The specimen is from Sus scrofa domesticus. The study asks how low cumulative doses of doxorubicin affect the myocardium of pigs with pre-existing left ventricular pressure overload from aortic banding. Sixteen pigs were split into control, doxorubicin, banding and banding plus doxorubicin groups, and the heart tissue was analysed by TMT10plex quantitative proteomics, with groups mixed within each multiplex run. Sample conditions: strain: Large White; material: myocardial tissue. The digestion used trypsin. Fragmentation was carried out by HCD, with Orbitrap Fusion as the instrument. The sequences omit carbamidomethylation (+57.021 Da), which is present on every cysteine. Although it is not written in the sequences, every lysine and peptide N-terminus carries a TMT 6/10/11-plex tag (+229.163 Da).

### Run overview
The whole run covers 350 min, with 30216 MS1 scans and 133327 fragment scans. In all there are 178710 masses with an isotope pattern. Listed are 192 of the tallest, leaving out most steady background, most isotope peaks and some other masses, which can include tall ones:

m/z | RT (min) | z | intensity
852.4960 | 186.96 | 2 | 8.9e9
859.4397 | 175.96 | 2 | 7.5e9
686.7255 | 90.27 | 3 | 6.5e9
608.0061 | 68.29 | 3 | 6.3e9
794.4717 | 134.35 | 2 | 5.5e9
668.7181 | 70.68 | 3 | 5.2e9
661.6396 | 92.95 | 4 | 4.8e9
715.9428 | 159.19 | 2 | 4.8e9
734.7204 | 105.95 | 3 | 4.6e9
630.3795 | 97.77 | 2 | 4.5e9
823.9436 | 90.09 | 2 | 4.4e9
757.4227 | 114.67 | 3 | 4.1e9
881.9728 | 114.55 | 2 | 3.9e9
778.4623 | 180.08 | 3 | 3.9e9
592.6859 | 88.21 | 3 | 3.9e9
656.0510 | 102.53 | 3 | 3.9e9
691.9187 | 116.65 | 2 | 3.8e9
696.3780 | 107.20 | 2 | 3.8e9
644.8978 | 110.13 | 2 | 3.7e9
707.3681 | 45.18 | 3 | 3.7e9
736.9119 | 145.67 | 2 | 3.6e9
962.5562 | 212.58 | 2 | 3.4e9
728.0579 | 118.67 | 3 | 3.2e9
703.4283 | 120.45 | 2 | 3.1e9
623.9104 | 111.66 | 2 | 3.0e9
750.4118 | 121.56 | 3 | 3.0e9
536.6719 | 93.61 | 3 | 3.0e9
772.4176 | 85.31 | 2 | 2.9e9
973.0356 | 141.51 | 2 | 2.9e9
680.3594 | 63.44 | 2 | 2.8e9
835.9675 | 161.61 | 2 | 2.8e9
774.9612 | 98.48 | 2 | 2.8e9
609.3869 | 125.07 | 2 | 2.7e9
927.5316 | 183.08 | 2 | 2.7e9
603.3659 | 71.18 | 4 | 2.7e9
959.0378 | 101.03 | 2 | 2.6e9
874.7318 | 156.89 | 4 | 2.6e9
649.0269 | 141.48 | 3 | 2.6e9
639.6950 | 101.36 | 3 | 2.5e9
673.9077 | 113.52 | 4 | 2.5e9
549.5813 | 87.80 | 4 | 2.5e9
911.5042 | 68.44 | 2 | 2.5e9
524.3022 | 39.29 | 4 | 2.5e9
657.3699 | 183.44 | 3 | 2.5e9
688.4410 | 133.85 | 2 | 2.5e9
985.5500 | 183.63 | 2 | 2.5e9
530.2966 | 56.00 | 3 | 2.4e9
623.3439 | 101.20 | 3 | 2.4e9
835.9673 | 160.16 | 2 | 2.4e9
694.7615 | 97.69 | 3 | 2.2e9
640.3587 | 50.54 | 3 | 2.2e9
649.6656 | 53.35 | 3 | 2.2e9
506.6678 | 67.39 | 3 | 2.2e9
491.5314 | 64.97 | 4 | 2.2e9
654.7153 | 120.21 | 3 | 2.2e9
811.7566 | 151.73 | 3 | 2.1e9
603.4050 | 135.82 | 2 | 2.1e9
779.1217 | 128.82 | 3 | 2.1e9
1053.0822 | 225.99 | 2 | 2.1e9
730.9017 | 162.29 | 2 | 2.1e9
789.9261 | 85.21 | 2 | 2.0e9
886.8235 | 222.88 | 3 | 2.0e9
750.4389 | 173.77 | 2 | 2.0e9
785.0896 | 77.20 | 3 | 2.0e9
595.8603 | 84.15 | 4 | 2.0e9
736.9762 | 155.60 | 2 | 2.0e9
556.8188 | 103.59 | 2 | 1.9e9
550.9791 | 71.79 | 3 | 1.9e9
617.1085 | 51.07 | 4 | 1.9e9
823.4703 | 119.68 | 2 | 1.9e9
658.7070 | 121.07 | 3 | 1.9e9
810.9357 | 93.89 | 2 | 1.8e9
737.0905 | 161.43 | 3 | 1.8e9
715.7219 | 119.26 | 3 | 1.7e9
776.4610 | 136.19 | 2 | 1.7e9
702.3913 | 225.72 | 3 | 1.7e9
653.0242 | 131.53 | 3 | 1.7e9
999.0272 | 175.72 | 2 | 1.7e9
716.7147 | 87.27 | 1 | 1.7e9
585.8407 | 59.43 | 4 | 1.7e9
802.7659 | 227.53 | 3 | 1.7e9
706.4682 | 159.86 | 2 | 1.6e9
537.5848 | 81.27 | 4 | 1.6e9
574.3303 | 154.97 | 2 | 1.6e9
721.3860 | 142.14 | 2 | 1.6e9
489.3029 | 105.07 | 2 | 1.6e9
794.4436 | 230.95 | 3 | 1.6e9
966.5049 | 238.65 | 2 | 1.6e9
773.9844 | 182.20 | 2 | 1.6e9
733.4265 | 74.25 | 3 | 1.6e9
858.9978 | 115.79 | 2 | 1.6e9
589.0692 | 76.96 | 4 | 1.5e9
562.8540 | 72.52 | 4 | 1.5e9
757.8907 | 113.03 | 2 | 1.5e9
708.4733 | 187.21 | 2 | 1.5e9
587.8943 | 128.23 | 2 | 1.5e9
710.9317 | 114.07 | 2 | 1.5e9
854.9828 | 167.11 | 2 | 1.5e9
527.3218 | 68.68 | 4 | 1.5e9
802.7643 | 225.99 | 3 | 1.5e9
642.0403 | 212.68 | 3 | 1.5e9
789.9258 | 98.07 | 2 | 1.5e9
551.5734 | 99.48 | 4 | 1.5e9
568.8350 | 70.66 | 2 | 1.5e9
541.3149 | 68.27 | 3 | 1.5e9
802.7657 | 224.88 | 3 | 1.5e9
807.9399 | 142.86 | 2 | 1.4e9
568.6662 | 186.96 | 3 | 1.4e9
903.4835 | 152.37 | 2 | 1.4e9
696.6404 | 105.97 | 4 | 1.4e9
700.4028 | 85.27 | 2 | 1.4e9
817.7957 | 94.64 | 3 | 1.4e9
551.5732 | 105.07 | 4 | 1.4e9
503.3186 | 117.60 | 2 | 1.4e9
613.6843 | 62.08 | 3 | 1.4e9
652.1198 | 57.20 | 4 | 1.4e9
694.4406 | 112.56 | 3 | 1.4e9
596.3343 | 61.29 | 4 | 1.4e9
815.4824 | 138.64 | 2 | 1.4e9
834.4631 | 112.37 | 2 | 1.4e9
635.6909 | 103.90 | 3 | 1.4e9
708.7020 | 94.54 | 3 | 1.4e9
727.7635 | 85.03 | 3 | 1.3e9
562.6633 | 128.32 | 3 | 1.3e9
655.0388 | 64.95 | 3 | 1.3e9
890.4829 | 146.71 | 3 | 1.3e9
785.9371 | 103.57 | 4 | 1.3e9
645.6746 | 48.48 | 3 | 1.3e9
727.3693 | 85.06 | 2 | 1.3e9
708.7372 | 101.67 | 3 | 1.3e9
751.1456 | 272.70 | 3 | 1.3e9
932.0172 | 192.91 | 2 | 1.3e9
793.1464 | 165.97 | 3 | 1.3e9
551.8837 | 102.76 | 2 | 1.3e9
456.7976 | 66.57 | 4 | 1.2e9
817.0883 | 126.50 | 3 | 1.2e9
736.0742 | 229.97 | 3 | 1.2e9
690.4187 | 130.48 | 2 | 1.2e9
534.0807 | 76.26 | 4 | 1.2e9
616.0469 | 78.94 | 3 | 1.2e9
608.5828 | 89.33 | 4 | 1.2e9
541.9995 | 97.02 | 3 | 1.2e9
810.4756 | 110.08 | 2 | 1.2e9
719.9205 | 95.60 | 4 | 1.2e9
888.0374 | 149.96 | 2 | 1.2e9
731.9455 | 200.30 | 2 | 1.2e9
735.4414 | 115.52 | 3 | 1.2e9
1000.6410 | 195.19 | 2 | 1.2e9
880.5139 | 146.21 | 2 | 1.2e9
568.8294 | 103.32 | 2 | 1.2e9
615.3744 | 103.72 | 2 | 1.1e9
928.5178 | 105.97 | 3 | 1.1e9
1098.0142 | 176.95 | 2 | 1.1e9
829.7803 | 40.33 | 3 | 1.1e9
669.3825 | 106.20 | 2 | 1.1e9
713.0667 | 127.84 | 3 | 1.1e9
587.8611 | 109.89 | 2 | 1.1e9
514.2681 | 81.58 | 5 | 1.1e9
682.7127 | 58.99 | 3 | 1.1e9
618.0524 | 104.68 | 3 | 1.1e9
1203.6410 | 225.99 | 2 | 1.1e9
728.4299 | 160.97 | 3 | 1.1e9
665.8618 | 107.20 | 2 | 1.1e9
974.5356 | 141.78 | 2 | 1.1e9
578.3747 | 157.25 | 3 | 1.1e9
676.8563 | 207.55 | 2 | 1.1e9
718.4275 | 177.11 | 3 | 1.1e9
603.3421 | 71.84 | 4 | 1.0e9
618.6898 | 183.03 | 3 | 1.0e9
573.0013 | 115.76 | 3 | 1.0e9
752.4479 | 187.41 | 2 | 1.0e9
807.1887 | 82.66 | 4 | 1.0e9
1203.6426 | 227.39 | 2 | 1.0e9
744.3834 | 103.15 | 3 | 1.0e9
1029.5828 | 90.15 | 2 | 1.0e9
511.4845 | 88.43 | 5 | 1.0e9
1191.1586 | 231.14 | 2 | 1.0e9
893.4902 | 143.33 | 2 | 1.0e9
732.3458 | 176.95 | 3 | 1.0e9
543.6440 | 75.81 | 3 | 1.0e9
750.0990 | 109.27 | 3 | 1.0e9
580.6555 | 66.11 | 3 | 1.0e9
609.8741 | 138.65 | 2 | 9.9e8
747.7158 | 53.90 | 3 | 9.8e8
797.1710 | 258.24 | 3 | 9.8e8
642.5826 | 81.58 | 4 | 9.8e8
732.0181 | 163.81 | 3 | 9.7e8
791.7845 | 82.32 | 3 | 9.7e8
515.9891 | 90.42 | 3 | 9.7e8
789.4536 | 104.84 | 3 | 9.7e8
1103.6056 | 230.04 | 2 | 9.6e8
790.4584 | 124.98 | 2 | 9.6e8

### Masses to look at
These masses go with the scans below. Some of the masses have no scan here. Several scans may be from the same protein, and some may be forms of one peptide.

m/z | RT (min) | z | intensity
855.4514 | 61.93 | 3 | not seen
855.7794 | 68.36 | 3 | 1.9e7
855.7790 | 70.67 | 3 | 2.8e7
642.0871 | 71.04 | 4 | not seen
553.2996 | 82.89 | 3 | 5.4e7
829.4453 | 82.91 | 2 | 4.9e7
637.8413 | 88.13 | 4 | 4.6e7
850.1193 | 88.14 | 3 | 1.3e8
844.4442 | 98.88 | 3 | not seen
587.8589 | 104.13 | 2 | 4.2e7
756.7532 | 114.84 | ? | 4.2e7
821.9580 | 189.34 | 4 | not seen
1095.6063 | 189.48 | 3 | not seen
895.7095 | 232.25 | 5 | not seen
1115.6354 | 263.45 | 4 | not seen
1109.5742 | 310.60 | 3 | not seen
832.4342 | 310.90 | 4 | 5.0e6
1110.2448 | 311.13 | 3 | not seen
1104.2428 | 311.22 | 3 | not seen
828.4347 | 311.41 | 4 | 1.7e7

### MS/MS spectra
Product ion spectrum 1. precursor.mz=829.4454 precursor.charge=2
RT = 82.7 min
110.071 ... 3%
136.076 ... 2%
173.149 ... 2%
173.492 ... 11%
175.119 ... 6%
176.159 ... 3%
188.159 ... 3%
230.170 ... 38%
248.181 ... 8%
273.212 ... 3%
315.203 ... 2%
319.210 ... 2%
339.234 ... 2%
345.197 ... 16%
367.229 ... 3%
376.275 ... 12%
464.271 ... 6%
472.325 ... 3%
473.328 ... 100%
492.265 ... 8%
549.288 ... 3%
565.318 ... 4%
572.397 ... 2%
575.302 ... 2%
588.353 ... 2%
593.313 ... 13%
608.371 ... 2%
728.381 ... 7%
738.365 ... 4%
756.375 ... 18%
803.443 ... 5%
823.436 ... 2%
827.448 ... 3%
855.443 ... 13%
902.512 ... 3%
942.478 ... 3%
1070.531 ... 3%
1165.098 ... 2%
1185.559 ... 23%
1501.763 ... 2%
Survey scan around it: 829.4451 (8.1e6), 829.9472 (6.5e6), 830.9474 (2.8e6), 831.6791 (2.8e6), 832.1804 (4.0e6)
ID: DFTYVSQDPK
Certainty: near certain
Could also be: none in contention
Protein: Trifunctional enzyme subunit beta, mitochondrial (HADHB, A0A8D1Q0S6)
Annotated peaks:
136.076  Y immonium
230.170  whole tag
345.197  b1
376.275  y1
464.271  a2
473.328  y2
492.265  b2
565.318  a3
575.302  b3-H2O
588.353  y3
593.313  b3
728.381  a4
738.365  b4-H2O
756.375  b4
803.443  y5
827.448  a5
855.443  b5
902.512  y6
942.478  b6
1070.531  b7
1185.559  b8

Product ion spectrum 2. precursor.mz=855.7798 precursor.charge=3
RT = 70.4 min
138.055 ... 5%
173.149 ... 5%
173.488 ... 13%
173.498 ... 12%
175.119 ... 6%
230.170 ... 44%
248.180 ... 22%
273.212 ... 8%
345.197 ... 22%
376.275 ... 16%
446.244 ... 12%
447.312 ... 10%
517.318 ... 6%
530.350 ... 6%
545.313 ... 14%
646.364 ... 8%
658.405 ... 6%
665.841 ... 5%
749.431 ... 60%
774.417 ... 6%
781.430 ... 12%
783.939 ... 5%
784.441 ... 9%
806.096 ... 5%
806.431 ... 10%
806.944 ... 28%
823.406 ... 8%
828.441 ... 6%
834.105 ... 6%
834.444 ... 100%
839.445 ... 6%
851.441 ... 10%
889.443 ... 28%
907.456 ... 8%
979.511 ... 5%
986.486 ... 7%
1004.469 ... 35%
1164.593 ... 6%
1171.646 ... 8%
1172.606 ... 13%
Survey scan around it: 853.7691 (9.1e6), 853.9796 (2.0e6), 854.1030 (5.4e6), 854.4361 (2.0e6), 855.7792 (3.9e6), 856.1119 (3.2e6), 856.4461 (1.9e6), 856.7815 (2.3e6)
ID: DTVTQDN(deam)GIRPSSLEQM(ox)AK
Certainty: near certain
Could also be: none in contention
Protein: Trifunctional enzyme subunit beta, mitochondrial (HADHB, A0A8D1Q0S6)
Annotated peaks:
230.170  whole tag
345.197  b1
376.275  y1
446.244  b2
447.312  y2
517.318  a3
530.350  y3-CH4SO
545.313  b3
646.364  b4
658.405  y4-CH4SO
665.841  b10++
749.431  y12-CH4SO++
774.417  b5
781.430  y12++
834.444  precursor-CH4SO+++
851.441  y5
889.443  b6
986.486  b16++
1004.469  b7
1171.646  y9-CH4SO

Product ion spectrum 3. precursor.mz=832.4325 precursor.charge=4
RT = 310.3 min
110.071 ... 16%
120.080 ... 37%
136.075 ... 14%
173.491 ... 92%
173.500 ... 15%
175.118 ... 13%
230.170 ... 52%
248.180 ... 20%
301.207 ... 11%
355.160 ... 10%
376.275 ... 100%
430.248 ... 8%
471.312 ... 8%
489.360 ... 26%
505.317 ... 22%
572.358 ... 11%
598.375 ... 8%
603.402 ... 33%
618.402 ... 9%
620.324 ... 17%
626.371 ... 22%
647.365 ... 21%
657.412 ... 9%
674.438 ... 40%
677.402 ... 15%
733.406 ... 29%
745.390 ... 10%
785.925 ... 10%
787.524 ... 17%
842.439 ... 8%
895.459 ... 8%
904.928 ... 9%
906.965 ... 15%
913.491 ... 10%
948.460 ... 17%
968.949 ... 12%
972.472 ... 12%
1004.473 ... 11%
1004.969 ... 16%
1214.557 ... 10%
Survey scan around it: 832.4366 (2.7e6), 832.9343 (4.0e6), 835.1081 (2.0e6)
ID: AGLTM(ox)NDIDAFEFHEAFSGQILANLK
Certainty: very likely
Could also be: none in contention
Protein: Trifunctional enzyme subunit beta, mitochondrial (HADHB, A0A8D1Q0S6)
Annotated peaks:
110.071  H immonium
120.080  F immonium
230.170  whole tag
301.207  b1
376.275  y1
471.312  b3
489.360  y2
572.358  b4
603.402  y3
657.412  y4-NH3
674.438  y4
787.524  y5
948.460  b7
968.949  b15++
1004.473  b16++
1004.969  b16++ 13C

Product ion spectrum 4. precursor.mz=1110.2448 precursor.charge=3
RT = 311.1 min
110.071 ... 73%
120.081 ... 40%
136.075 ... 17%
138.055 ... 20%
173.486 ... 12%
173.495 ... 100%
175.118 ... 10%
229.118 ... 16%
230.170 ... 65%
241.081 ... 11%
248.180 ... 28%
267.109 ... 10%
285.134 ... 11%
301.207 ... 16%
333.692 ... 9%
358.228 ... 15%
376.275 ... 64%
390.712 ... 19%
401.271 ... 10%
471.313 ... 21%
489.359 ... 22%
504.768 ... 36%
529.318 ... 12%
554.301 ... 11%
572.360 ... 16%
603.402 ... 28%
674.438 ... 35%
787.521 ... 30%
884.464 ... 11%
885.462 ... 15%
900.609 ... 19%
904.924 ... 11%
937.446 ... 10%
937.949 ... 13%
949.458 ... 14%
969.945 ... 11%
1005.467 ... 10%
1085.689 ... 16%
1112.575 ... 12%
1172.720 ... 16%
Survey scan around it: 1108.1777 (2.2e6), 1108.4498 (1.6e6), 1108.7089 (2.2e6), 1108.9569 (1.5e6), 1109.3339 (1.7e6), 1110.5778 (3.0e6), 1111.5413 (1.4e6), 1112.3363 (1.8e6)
ID: AGLTM(ox)N(deam)DIDAFEFHEAFSGQILANLK with an M+1 precursor
Certainty: toss-up
Could also be: AGLTM(ox)NDIDAFEFHEAFSGQILANLK with an M+2 precursor (toss-up)
The extra dalton could be deamidation or an isotope peak.
Protein: Trifunctional enzyme subunit beta, mitochondrial (HADHB, A0A8D1Q0S6)
Annotated peaks, assuming the first:
110.071  H immonium
120.081  F immonium
229.118  internal DI
230.170  whole tag
267.109  internal HE
285.134  internal FH
301.207  b1
358.228  b2
376.275  y1
471.313  b3
489.359  y2
572.360  b4
603.402  y3
674.438  y4
787.521  y5
900.609  y6
904.924  b14++
949.458  b7
1085.689  y8
1172.720  y9

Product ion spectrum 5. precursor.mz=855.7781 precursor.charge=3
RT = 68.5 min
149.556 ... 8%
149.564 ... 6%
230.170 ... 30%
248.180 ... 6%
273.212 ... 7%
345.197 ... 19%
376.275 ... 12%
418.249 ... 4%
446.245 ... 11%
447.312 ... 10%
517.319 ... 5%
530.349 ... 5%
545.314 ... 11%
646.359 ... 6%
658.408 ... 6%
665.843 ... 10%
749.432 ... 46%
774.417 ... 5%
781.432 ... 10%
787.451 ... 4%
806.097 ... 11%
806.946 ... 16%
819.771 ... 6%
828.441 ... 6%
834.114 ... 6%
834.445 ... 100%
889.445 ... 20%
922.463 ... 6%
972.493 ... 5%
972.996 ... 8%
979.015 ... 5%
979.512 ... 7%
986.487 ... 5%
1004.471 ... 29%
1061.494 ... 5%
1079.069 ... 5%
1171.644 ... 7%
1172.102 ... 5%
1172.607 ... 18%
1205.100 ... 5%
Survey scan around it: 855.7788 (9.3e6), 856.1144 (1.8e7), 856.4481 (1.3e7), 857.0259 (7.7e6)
Same precursor as scan 2, but 2 min earlier. Shared peaks include scan 2's b5, b6, b7, b10++, b16++, y1, y2 and y12++.
ID: DTVTQDN(deam)GIRPSSLEQM(ox)AK
Certainty: near certain
Could also be: none in contention
Protein: Trifunctional enzyme subunit beta, mitochondrial (HADHB, A0A8D1Q0S6)
Annotated peaks:
230.170  whole tag
345.197  b1
376.275  y1
418.249  a2
446.245  b2
447.312  y2
517.319  a3
530.349  y3-CH4SO
545.314  b3
646.359  b4
658.408  y4-CH4SO
665.843  b10++
749.432  y12-CH4SO++
774.417  b5
781.432  y12++
787.451  y5-CH4SO
834.445  precursor-CH4SO+++
889.445  b6
922.463  b15++
986.487  b16++
1004.471  b7
1061.494  b8
1171.644  y9-CH4SO

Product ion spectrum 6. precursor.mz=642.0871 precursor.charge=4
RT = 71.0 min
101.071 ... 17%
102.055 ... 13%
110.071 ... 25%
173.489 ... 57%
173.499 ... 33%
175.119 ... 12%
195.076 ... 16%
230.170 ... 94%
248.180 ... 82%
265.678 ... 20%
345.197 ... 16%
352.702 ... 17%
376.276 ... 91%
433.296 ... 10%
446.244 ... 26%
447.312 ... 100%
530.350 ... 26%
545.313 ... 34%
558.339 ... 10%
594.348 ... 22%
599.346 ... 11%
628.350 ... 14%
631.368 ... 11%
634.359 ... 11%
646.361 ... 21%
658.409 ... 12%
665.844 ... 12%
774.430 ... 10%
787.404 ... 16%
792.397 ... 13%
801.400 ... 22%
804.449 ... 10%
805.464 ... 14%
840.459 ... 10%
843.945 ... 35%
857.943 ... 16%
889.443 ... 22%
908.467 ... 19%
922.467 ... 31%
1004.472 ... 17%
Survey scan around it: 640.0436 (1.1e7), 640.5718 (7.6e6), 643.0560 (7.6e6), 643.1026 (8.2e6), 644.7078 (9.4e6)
The same neutral mass as scan 2, in a different charge state. The peaks in common include scan 2's b2, b3, b4, b6, b7, b10++, y1 and y2.
ID: DTVTQDN(deam)GIRPSSLEQM(ox)AK
Certainty: near certain
Could also be: none in contention
Protein: Trifunctional enzyme subunit beta, mitochondrial (HADHB, A0A8D1Q0S6)
Annotated peaks:
101.071  Q immonium
102.055  E immonium
230.170  whole tag
345.197  b1
376.276  y1
446.244  b2
447.312  y2
530.350  y3-CH4SO
545.313  b3
594.348  y3
628.350  b4-H2O
646.361  b4
658.409  y4-CH4SO
665.844  b10++
792.397  b13-H2O++
801.400  b13++
857.943  b14++
889.443  b6
922.467  b15++
1004.472  b7

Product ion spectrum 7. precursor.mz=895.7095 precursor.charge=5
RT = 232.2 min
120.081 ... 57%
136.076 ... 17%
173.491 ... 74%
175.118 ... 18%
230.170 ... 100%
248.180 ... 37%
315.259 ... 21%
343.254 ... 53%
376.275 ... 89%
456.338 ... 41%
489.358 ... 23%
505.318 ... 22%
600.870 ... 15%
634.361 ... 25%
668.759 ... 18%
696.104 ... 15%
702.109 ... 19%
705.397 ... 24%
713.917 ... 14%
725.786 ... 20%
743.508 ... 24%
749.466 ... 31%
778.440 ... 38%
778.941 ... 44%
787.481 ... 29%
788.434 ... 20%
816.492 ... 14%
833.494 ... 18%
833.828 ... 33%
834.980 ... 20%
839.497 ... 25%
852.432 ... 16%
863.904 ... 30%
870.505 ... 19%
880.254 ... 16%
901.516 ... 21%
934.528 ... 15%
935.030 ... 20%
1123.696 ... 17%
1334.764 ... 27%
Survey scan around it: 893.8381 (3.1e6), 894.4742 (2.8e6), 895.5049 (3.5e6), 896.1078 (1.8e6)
ID: LKPAFIKPYGTVTAANSSFLTDGASAVLIM(ox)AEEK with an M+1 precursor
Certainty: very likely
Could also be: none in contention
Protein: Trifunctional enzyme subunit beta, mitochondrial (HADHB, A0A8D1Q0S6)
Annotated peaks:
120.081  F immonium
136.076  Y immonium
230.170  whole tag
315.259  a1
343.254  b1
376.275  y1
505.318  y2
634.361  y3
702.109  b13+++
705.397  y4
725.786  b14+++
743.508  b7++
749.466  b15+++
787.481  b16+++
788.434  y5-CH4SO
816.492  b17+++
852.432  y5
901.516  y6-CH4SO
1123.696  b15++

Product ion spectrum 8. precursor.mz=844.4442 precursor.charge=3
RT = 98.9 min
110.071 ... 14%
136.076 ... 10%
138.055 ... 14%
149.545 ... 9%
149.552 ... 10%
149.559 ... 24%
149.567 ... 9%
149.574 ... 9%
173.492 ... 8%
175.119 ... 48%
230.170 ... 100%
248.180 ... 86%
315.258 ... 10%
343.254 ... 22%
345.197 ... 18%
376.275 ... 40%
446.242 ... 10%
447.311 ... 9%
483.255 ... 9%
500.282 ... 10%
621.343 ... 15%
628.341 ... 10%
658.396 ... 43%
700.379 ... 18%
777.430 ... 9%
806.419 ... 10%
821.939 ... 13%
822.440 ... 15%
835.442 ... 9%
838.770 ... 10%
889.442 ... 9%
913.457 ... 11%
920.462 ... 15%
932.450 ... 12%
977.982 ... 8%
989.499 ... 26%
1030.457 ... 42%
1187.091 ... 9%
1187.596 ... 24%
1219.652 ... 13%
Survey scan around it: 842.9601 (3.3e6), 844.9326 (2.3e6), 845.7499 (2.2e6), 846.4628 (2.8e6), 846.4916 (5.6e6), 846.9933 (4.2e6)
ID: DTVTQDN(-nh3)GIRPSSLEQMAK
Certainty: long shot
Could also be: none in contention
Protein: Trifunctional enzyme subunit beta, mitochondrial (HADHB, A0A8D1Q0S6), if the peptide is right
Annotated peaks:
230.170  whole tag
345.197  b1
376.275  y1
446.242  b2
447.311  y2
821.939  y13++
822.440  y13++ 13C
838.770  precursor-NH3+++
889.442  b6
913.457  b15++
1219.652  y9

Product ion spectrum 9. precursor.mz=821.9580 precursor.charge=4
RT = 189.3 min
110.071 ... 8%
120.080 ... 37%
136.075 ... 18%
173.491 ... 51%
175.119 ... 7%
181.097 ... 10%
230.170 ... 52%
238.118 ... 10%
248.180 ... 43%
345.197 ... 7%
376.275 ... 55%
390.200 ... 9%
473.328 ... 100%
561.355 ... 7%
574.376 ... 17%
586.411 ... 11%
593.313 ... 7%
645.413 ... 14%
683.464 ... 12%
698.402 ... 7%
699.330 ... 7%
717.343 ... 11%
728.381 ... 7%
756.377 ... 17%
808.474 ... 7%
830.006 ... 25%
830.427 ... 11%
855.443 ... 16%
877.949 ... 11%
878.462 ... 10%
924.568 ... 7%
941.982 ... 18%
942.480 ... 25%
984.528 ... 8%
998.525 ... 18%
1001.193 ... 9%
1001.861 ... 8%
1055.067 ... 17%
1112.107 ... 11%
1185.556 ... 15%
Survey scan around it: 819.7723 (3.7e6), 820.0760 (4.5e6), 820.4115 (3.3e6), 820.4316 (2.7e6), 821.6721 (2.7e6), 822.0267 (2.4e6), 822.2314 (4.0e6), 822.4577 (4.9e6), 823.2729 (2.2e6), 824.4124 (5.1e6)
Compared with scan 1, the neutral mass is about 1626.93 Da heavier. Shared peaks include scan 1's b1, b3, b4, b5, b6, b8, y1 and y2.
ID: DFTYVSQDPKDQLLLGPTYATPK
Certainty: near certain
Could also be: none in contention
Protein: Trifunctional enzyme subunit beta, mitochondrial (HADHB, A0A8D1Q0S6)
Annotated peaks:
120.080  F immonium
136.075  Y immonium
230.170  whole tag
345.197  b1
376.275  y1
473.328  y2
574.376  y3
593.313  b3
645.413  y4
698.402  internal QDPK
728.381  a4
756.377  b4
808.474  y5
855.443  b5
877.949  b11++
924.568  internal PKDQLL
941.982  b12++
942.480  b6
998.525  b13++
1055.067  b14++
1185.556  b8

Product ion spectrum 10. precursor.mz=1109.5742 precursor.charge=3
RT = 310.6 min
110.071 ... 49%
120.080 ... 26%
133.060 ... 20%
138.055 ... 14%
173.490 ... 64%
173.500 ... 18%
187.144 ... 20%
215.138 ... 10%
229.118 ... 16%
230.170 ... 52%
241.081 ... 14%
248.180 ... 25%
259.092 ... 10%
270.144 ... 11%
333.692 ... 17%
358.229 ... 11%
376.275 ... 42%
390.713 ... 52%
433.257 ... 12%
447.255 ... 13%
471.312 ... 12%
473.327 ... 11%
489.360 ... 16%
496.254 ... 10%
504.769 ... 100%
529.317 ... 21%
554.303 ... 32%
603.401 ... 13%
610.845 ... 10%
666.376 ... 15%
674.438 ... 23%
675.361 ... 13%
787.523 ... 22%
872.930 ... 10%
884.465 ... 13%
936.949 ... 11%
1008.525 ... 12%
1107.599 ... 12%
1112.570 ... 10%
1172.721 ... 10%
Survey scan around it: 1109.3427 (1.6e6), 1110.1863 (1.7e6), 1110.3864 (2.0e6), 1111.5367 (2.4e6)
The same neutral mass as scan 3, at another charge and at about the same time. Recurring here: scan 3's b3, y1, y2, y3, y4 and y5.
ID: AGLTM(ox)NDIDAFEFHEAFSGQILANLK
Certainty: very likely
Could also be: none in contention
Protein: Trifunctional enzyme subunit beta, mitochondrial (HADHB, A0A8D1Q0S6)
Annotated peaks:
110.071  H immonium
120.080  F immonium
230.170  whole tag
358.229  b2
376.275  y1
471.312  b3
489.360  y2
603.401  y3
674.438  y4
787.523  y5
884.465  b7-CH4SO
1112.570  b9-CH4SO
1172.721  y9

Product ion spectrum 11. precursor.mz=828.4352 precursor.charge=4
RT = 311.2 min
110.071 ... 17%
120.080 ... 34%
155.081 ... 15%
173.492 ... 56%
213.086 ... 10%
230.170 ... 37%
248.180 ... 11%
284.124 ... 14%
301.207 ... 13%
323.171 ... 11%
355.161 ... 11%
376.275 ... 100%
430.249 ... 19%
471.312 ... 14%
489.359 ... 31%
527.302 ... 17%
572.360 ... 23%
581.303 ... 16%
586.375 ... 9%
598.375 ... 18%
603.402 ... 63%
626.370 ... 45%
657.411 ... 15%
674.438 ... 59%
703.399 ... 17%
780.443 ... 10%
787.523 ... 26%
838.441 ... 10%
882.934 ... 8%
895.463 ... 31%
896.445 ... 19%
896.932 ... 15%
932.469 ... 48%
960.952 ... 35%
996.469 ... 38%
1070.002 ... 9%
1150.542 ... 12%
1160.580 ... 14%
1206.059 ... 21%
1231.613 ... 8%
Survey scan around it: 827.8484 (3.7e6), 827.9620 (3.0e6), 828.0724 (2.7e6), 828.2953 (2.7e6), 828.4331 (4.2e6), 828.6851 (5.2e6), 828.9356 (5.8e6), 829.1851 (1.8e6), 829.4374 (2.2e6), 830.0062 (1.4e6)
Compared with scan 10, this peptide measures about 15.99 Da lighter. The peaks in common include scan 10's b3, y1, y2, y3, y4 and y5.
ID: AGLTMNDIDAFEFHEAFSGQILANLK
Certainty: near certain
Could also be: none in contention
Protein: Trifunctional enzyme subunit beta, mitochondrial (HADHB, A0A8D1Q0S6)
Annotated peaks:
110.071  H immonium
120.080  F immonium
230.170  whole tag
301.207  b1
376.275  y1
471.312  b3
489.359  y2
572.360  b4
586.375  y3-NH3
603.402  y3
657.411  y4-NH3
674.438  y4
703.399  b5
787.523  y5
932.469  b7
960.952  b15++
996.469  b16++
1070.002  b17++
1160.580  b9
1206.059  b20++
1231.613  b10

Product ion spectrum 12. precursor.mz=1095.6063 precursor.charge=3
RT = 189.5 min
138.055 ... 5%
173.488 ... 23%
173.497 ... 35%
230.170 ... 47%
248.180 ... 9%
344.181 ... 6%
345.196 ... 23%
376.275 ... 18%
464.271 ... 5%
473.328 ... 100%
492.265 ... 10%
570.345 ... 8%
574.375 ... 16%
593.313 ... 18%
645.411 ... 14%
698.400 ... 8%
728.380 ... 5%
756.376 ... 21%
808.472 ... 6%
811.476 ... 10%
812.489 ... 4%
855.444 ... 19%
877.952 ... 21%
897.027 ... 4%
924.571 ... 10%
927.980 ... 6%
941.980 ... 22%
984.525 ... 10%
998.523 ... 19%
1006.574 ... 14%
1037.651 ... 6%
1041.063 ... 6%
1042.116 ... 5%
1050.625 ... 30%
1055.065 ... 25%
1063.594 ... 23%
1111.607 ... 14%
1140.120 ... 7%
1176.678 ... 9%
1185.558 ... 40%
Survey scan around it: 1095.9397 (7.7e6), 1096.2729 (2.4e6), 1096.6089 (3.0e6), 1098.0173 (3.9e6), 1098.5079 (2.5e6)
Same neutral mass as scan 9, in a different charge state and at about the same time. Recurring here: scan 9's b12++, b13++, b14++, y1, y2, y3, y4 and y5.
ID: DFTYVSQDPKDQLLLGPTYATPK
Certainty: near certain
Could also be: none in contention
Protein: Trifunctional enzyme subunit beta, mitochondrial (HADHB, A0A8D1Q0S6)
Annotated peaks:
230.170  whole tag
345.196  b1
376.275  y1
464.271  a2
473.328  y2
492.265  b2
570.345  internal DPK
574.375  y3
593.313  b3
645.411  y4
698.400  internal QDPK
728.380  a4
756.376  b4
808.472  y5
855.444  b5
877.952  b11++
924.571  internal PKDQLL
941.980  b12++
998.523  b13++
1006.574  y7
1042.116  y15-NH3++
1050.625  y15++
1055.065  b14++
1063.594  y8
1111.607  b15++
1140.120  b16++
1176.678  y9
1185.558  b8

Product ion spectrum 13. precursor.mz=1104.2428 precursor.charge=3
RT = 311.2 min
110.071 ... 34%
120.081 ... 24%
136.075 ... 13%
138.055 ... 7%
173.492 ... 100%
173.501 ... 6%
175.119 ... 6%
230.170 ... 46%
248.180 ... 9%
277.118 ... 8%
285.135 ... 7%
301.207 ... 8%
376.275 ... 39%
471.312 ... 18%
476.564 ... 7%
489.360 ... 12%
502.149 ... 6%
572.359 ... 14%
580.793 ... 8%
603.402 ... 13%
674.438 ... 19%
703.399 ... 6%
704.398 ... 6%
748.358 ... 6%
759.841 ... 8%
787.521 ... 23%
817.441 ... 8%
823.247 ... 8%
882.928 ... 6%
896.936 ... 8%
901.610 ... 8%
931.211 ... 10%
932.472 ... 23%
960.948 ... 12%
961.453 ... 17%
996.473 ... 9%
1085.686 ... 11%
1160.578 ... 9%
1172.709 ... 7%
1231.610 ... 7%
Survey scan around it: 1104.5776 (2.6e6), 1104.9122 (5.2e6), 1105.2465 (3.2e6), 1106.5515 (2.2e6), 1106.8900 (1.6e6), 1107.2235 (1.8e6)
The same neutral mass as scan 11, in a different charge state and at about the same time. The peaks in common include that scan's b10, b15++, b16++, y1, y2, y3, y4 and y5.
ID: AGLTMNDIDAFEFHEAFSGQILANLK
Certainty: near certain
Could also be: none in contention
Protein: Trifunctional enzyme subunit beta, mitochondrial (HADHB, A0A8D1Q0S6)
Annotated peaks:
110.071  H immonium
120.081  F immonium
230.170  whole tag
277.118  internal FE
285.135  internal FH
301.207  b1
376.275  y1
471.312  b3
489.360  y2
572.359  b4
603.402  y3
674.438  y4
703.399  b5
787.521  y5
817.441  b6
932.472  b7
960.948  b15++
961.453  b15++ 13C
996.473  b16++
1085.686  y8
1160.578  b9
1172.709  y9
1231.610  b10

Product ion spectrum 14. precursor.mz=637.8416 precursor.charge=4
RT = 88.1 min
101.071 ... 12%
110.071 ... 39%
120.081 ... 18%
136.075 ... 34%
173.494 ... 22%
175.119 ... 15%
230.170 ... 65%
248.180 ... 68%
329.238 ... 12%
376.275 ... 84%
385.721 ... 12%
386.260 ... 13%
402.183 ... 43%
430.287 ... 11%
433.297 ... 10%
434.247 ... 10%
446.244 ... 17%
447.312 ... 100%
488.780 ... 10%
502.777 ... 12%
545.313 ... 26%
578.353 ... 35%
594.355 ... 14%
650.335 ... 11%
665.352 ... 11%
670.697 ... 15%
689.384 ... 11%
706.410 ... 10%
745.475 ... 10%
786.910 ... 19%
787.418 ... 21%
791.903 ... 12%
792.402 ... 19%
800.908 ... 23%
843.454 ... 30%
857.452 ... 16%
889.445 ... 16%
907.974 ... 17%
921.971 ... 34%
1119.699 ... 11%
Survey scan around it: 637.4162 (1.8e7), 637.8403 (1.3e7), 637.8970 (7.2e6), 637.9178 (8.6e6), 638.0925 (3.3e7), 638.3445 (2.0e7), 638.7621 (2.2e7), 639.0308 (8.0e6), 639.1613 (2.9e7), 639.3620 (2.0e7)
Against scan 5, this peptide measures about 16.98 Da lighter. Recurring here: scan 5's b2, b3, b6, y1 and y2.
ID: DTVTQDNGIRPSSLEQMAK
Certainty: near certain
Could also be: none in contention
Protein: Trifunctional enzyme subunit beta, mitochondrial (HADHB, A0A8D1Q0S6)
Annotated peaks:
101.071  Q immonium
230.170  whole tag
376.275  y1
430.287  y2-NH3
446.244  b2
447.312  y2
545.313  b3
578.353  y3
665.352  b10++
689.384  y4-NH3
706.410  y4
791.903  b13-H2O++
792.402  b13-NH3++
800.908  b13++
857.452  b14++
889.445  b6
921.971  b15++

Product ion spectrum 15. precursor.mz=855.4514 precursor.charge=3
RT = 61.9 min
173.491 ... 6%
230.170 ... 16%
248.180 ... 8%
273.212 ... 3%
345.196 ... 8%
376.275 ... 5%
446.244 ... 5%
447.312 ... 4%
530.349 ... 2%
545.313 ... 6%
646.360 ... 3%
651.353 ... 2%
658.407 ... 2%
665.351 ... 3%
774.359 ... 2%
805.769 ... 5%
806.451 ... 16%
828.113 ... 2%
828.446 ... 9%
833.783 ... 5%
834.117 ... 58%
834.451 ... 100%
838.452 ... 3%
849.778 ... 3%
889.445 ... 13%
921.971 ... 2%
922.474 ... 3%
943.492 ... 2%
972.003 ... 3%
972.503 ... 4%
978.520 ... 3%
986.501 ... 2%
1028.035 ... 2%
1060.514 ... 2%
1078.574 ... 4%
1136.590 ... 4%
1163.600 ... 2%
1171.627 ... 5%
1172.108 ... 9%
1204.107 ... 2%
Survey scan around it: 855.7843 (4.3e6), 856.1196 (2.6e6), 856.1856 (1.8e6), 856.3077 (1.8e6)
Against scan 5, this peptide measures about 0.98 Da lighter. The peaks in common include that scan's b1, b2, b3, b4, b6, y1 and y2. Moved by the same mass, divided by the ion's charge: scan 5's b8 to 1060.514, b10++ to 665.351, b15++ to 921.971.
ID: DTVTQDNGIRPSSLEQM(ox)AK
Certainty: near certain
Could also be: none in contention
Protein: Trifunctional enzyme subunit beta, mitochondrial (HADHB, A0A8D1Q0S6)
Annotated peaks:
230.170  whole tag
345.196  b1
376.275  y1
446.244  b2
447.312  y2
530.349  y3-CH4SO
545.313  b3
646.360  b4
658.407  y4-CH4SO
665.351  b10++
806.451  y13-CH4SO++
834.117  precursor-CH4SO+++
834.451  precursor-CH4SO+++ 13C
838.452  y13++
849.778  precursor-NH3+++
889.445  b6
921.971  b15++
922.474  b15++ 13C
1060.514  b8

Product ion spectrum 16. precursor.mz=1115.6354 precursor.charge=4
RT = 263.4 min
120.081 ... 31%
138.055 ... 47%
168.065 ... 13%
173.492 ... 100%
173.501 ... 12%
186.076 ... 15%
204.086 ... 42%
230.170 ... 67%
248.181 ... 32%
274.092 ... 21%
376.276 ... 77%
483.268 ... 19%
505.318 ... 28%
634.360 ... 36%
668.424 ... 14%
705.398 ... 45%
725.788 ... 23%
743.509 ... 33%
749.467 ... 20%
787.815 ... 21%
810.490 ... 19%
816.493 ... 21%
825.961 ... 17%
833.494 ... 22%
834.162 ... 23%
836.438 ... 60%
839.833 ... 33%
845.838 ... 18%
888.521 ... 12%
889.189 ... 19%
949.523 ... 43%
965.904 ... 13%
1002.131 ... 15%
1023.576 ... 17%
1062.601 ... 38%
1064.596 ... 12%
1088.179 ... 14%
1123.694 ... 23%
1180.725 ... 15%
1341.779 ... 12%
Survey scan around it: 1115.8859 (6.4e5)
ID: LKPAFIKPYGTVTAANSSFLTDGASAVLIMAEEK with an M+2 precursor
Certainty: very likely
Could also be: LKPAFIKPYGTVTAAN(deam)SSFLTDGASAVLIMAEEK with an M+1 precursor (long shot)
The extra dalton could be deamidation or an isotope peak.
Protein: Trifunctional enzyme subunit beta, mitochondrial (HADHB, A0A8D1Q0S6)
Annotated peaks, assuming the first:
120.081  F immonium
230.170  whole tag
376.276  y1
505.318  y2
634.360  y3
668.424  b12+++
705.398  y4
725.788  b14+++
743.509  b7++
749.467  b15+++
816.493  b17+++
836.438  y5
949.523  y6
965.904  b21+++
1002.131  b12++
1062.601  y7
1088.179  b14++
1123.694  b15++
1180.725  b16++

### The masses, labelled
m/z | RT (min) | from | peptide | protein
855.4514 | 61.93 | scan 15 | DTVTQDNGIRPSSLEQM(ox)AK | HADHB
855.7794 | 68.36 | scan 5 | DTVTQDN(deam)GIRPSSLEQM(ox)AK | HADHB
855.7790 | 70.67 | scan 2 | DTVTQDN(deam)GIRPSSLEQM(ox)AK | HADHB
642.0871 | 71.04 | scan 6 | DTVTQDN(deam)GIRPSSLEQM(ox)AK | HADHB
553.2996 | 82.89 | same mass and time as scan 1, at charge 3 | DFTYVSQDPK | HADHB
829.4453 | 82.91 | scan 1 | DFTYVSQDPK | HADHB
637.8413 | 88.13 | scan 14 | DTVTQDNGIRPSSLEQMAK | HADHB
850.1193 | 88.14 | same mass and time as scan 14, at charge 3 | DTVTQDNGIRPSSLEQMAK | HADHB
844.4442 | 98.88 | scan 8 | DTVTQDN(-nh3)GIRPSSLEQMAK (only a guess) | HADHB, if the peptide is right
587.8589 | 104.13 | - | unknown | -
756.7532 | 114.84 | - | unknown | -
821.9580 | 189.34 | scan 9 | DFTYVSQDPKDQLLLGPTYATPK | HADHB
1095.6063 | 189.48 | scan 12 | DFTYVSQDPKDQLLLGPTYATPK | HADHB
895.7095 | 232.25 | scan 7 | LKPAFIKPYGTVTAANSSFLTDGASAVLIM(ox)AEEK with an M+1 precursor | HADHB
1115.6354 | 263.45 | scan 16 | LKPAFIKPYGTVTAANSSFLTDGASAVLIMAEEK with an M+2 precursor | HADHB
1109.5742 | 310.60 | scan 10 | AGLTM(ox)NDIDAFEFHEAFSGQILANLK | HADHB
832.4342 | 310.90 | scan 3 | AGLTM(ox)NDIDAFEFHEAFSGQILANLK | HADHB
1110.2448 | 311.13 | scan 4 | AGLTM(ox)N(deam)DIDAFEFHEAFSGQILANLK with an M+1 precursor (uncertain) | HADHB
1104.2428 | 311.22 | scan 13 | AGLTMNDIDAFEFHEAFSGQILANLK | HADHB
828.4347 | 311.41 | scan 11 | AGLTMNDIDAFEFHEAFSGQILANLK | HADHB

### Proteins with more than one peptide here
- Scans 1, 2, 3, 4, 5, 6, 7, 9, 10, 11, 12, 13, 14, 15 and 16: 5 peptides of Trifunctional enzyme subunit beta, mitochondrial (HADHB, A0A8D1Q0S6). These scans cover residues 257-309, 323-345 and 350-375 of its 458 residues. Scan 8 may belong here too.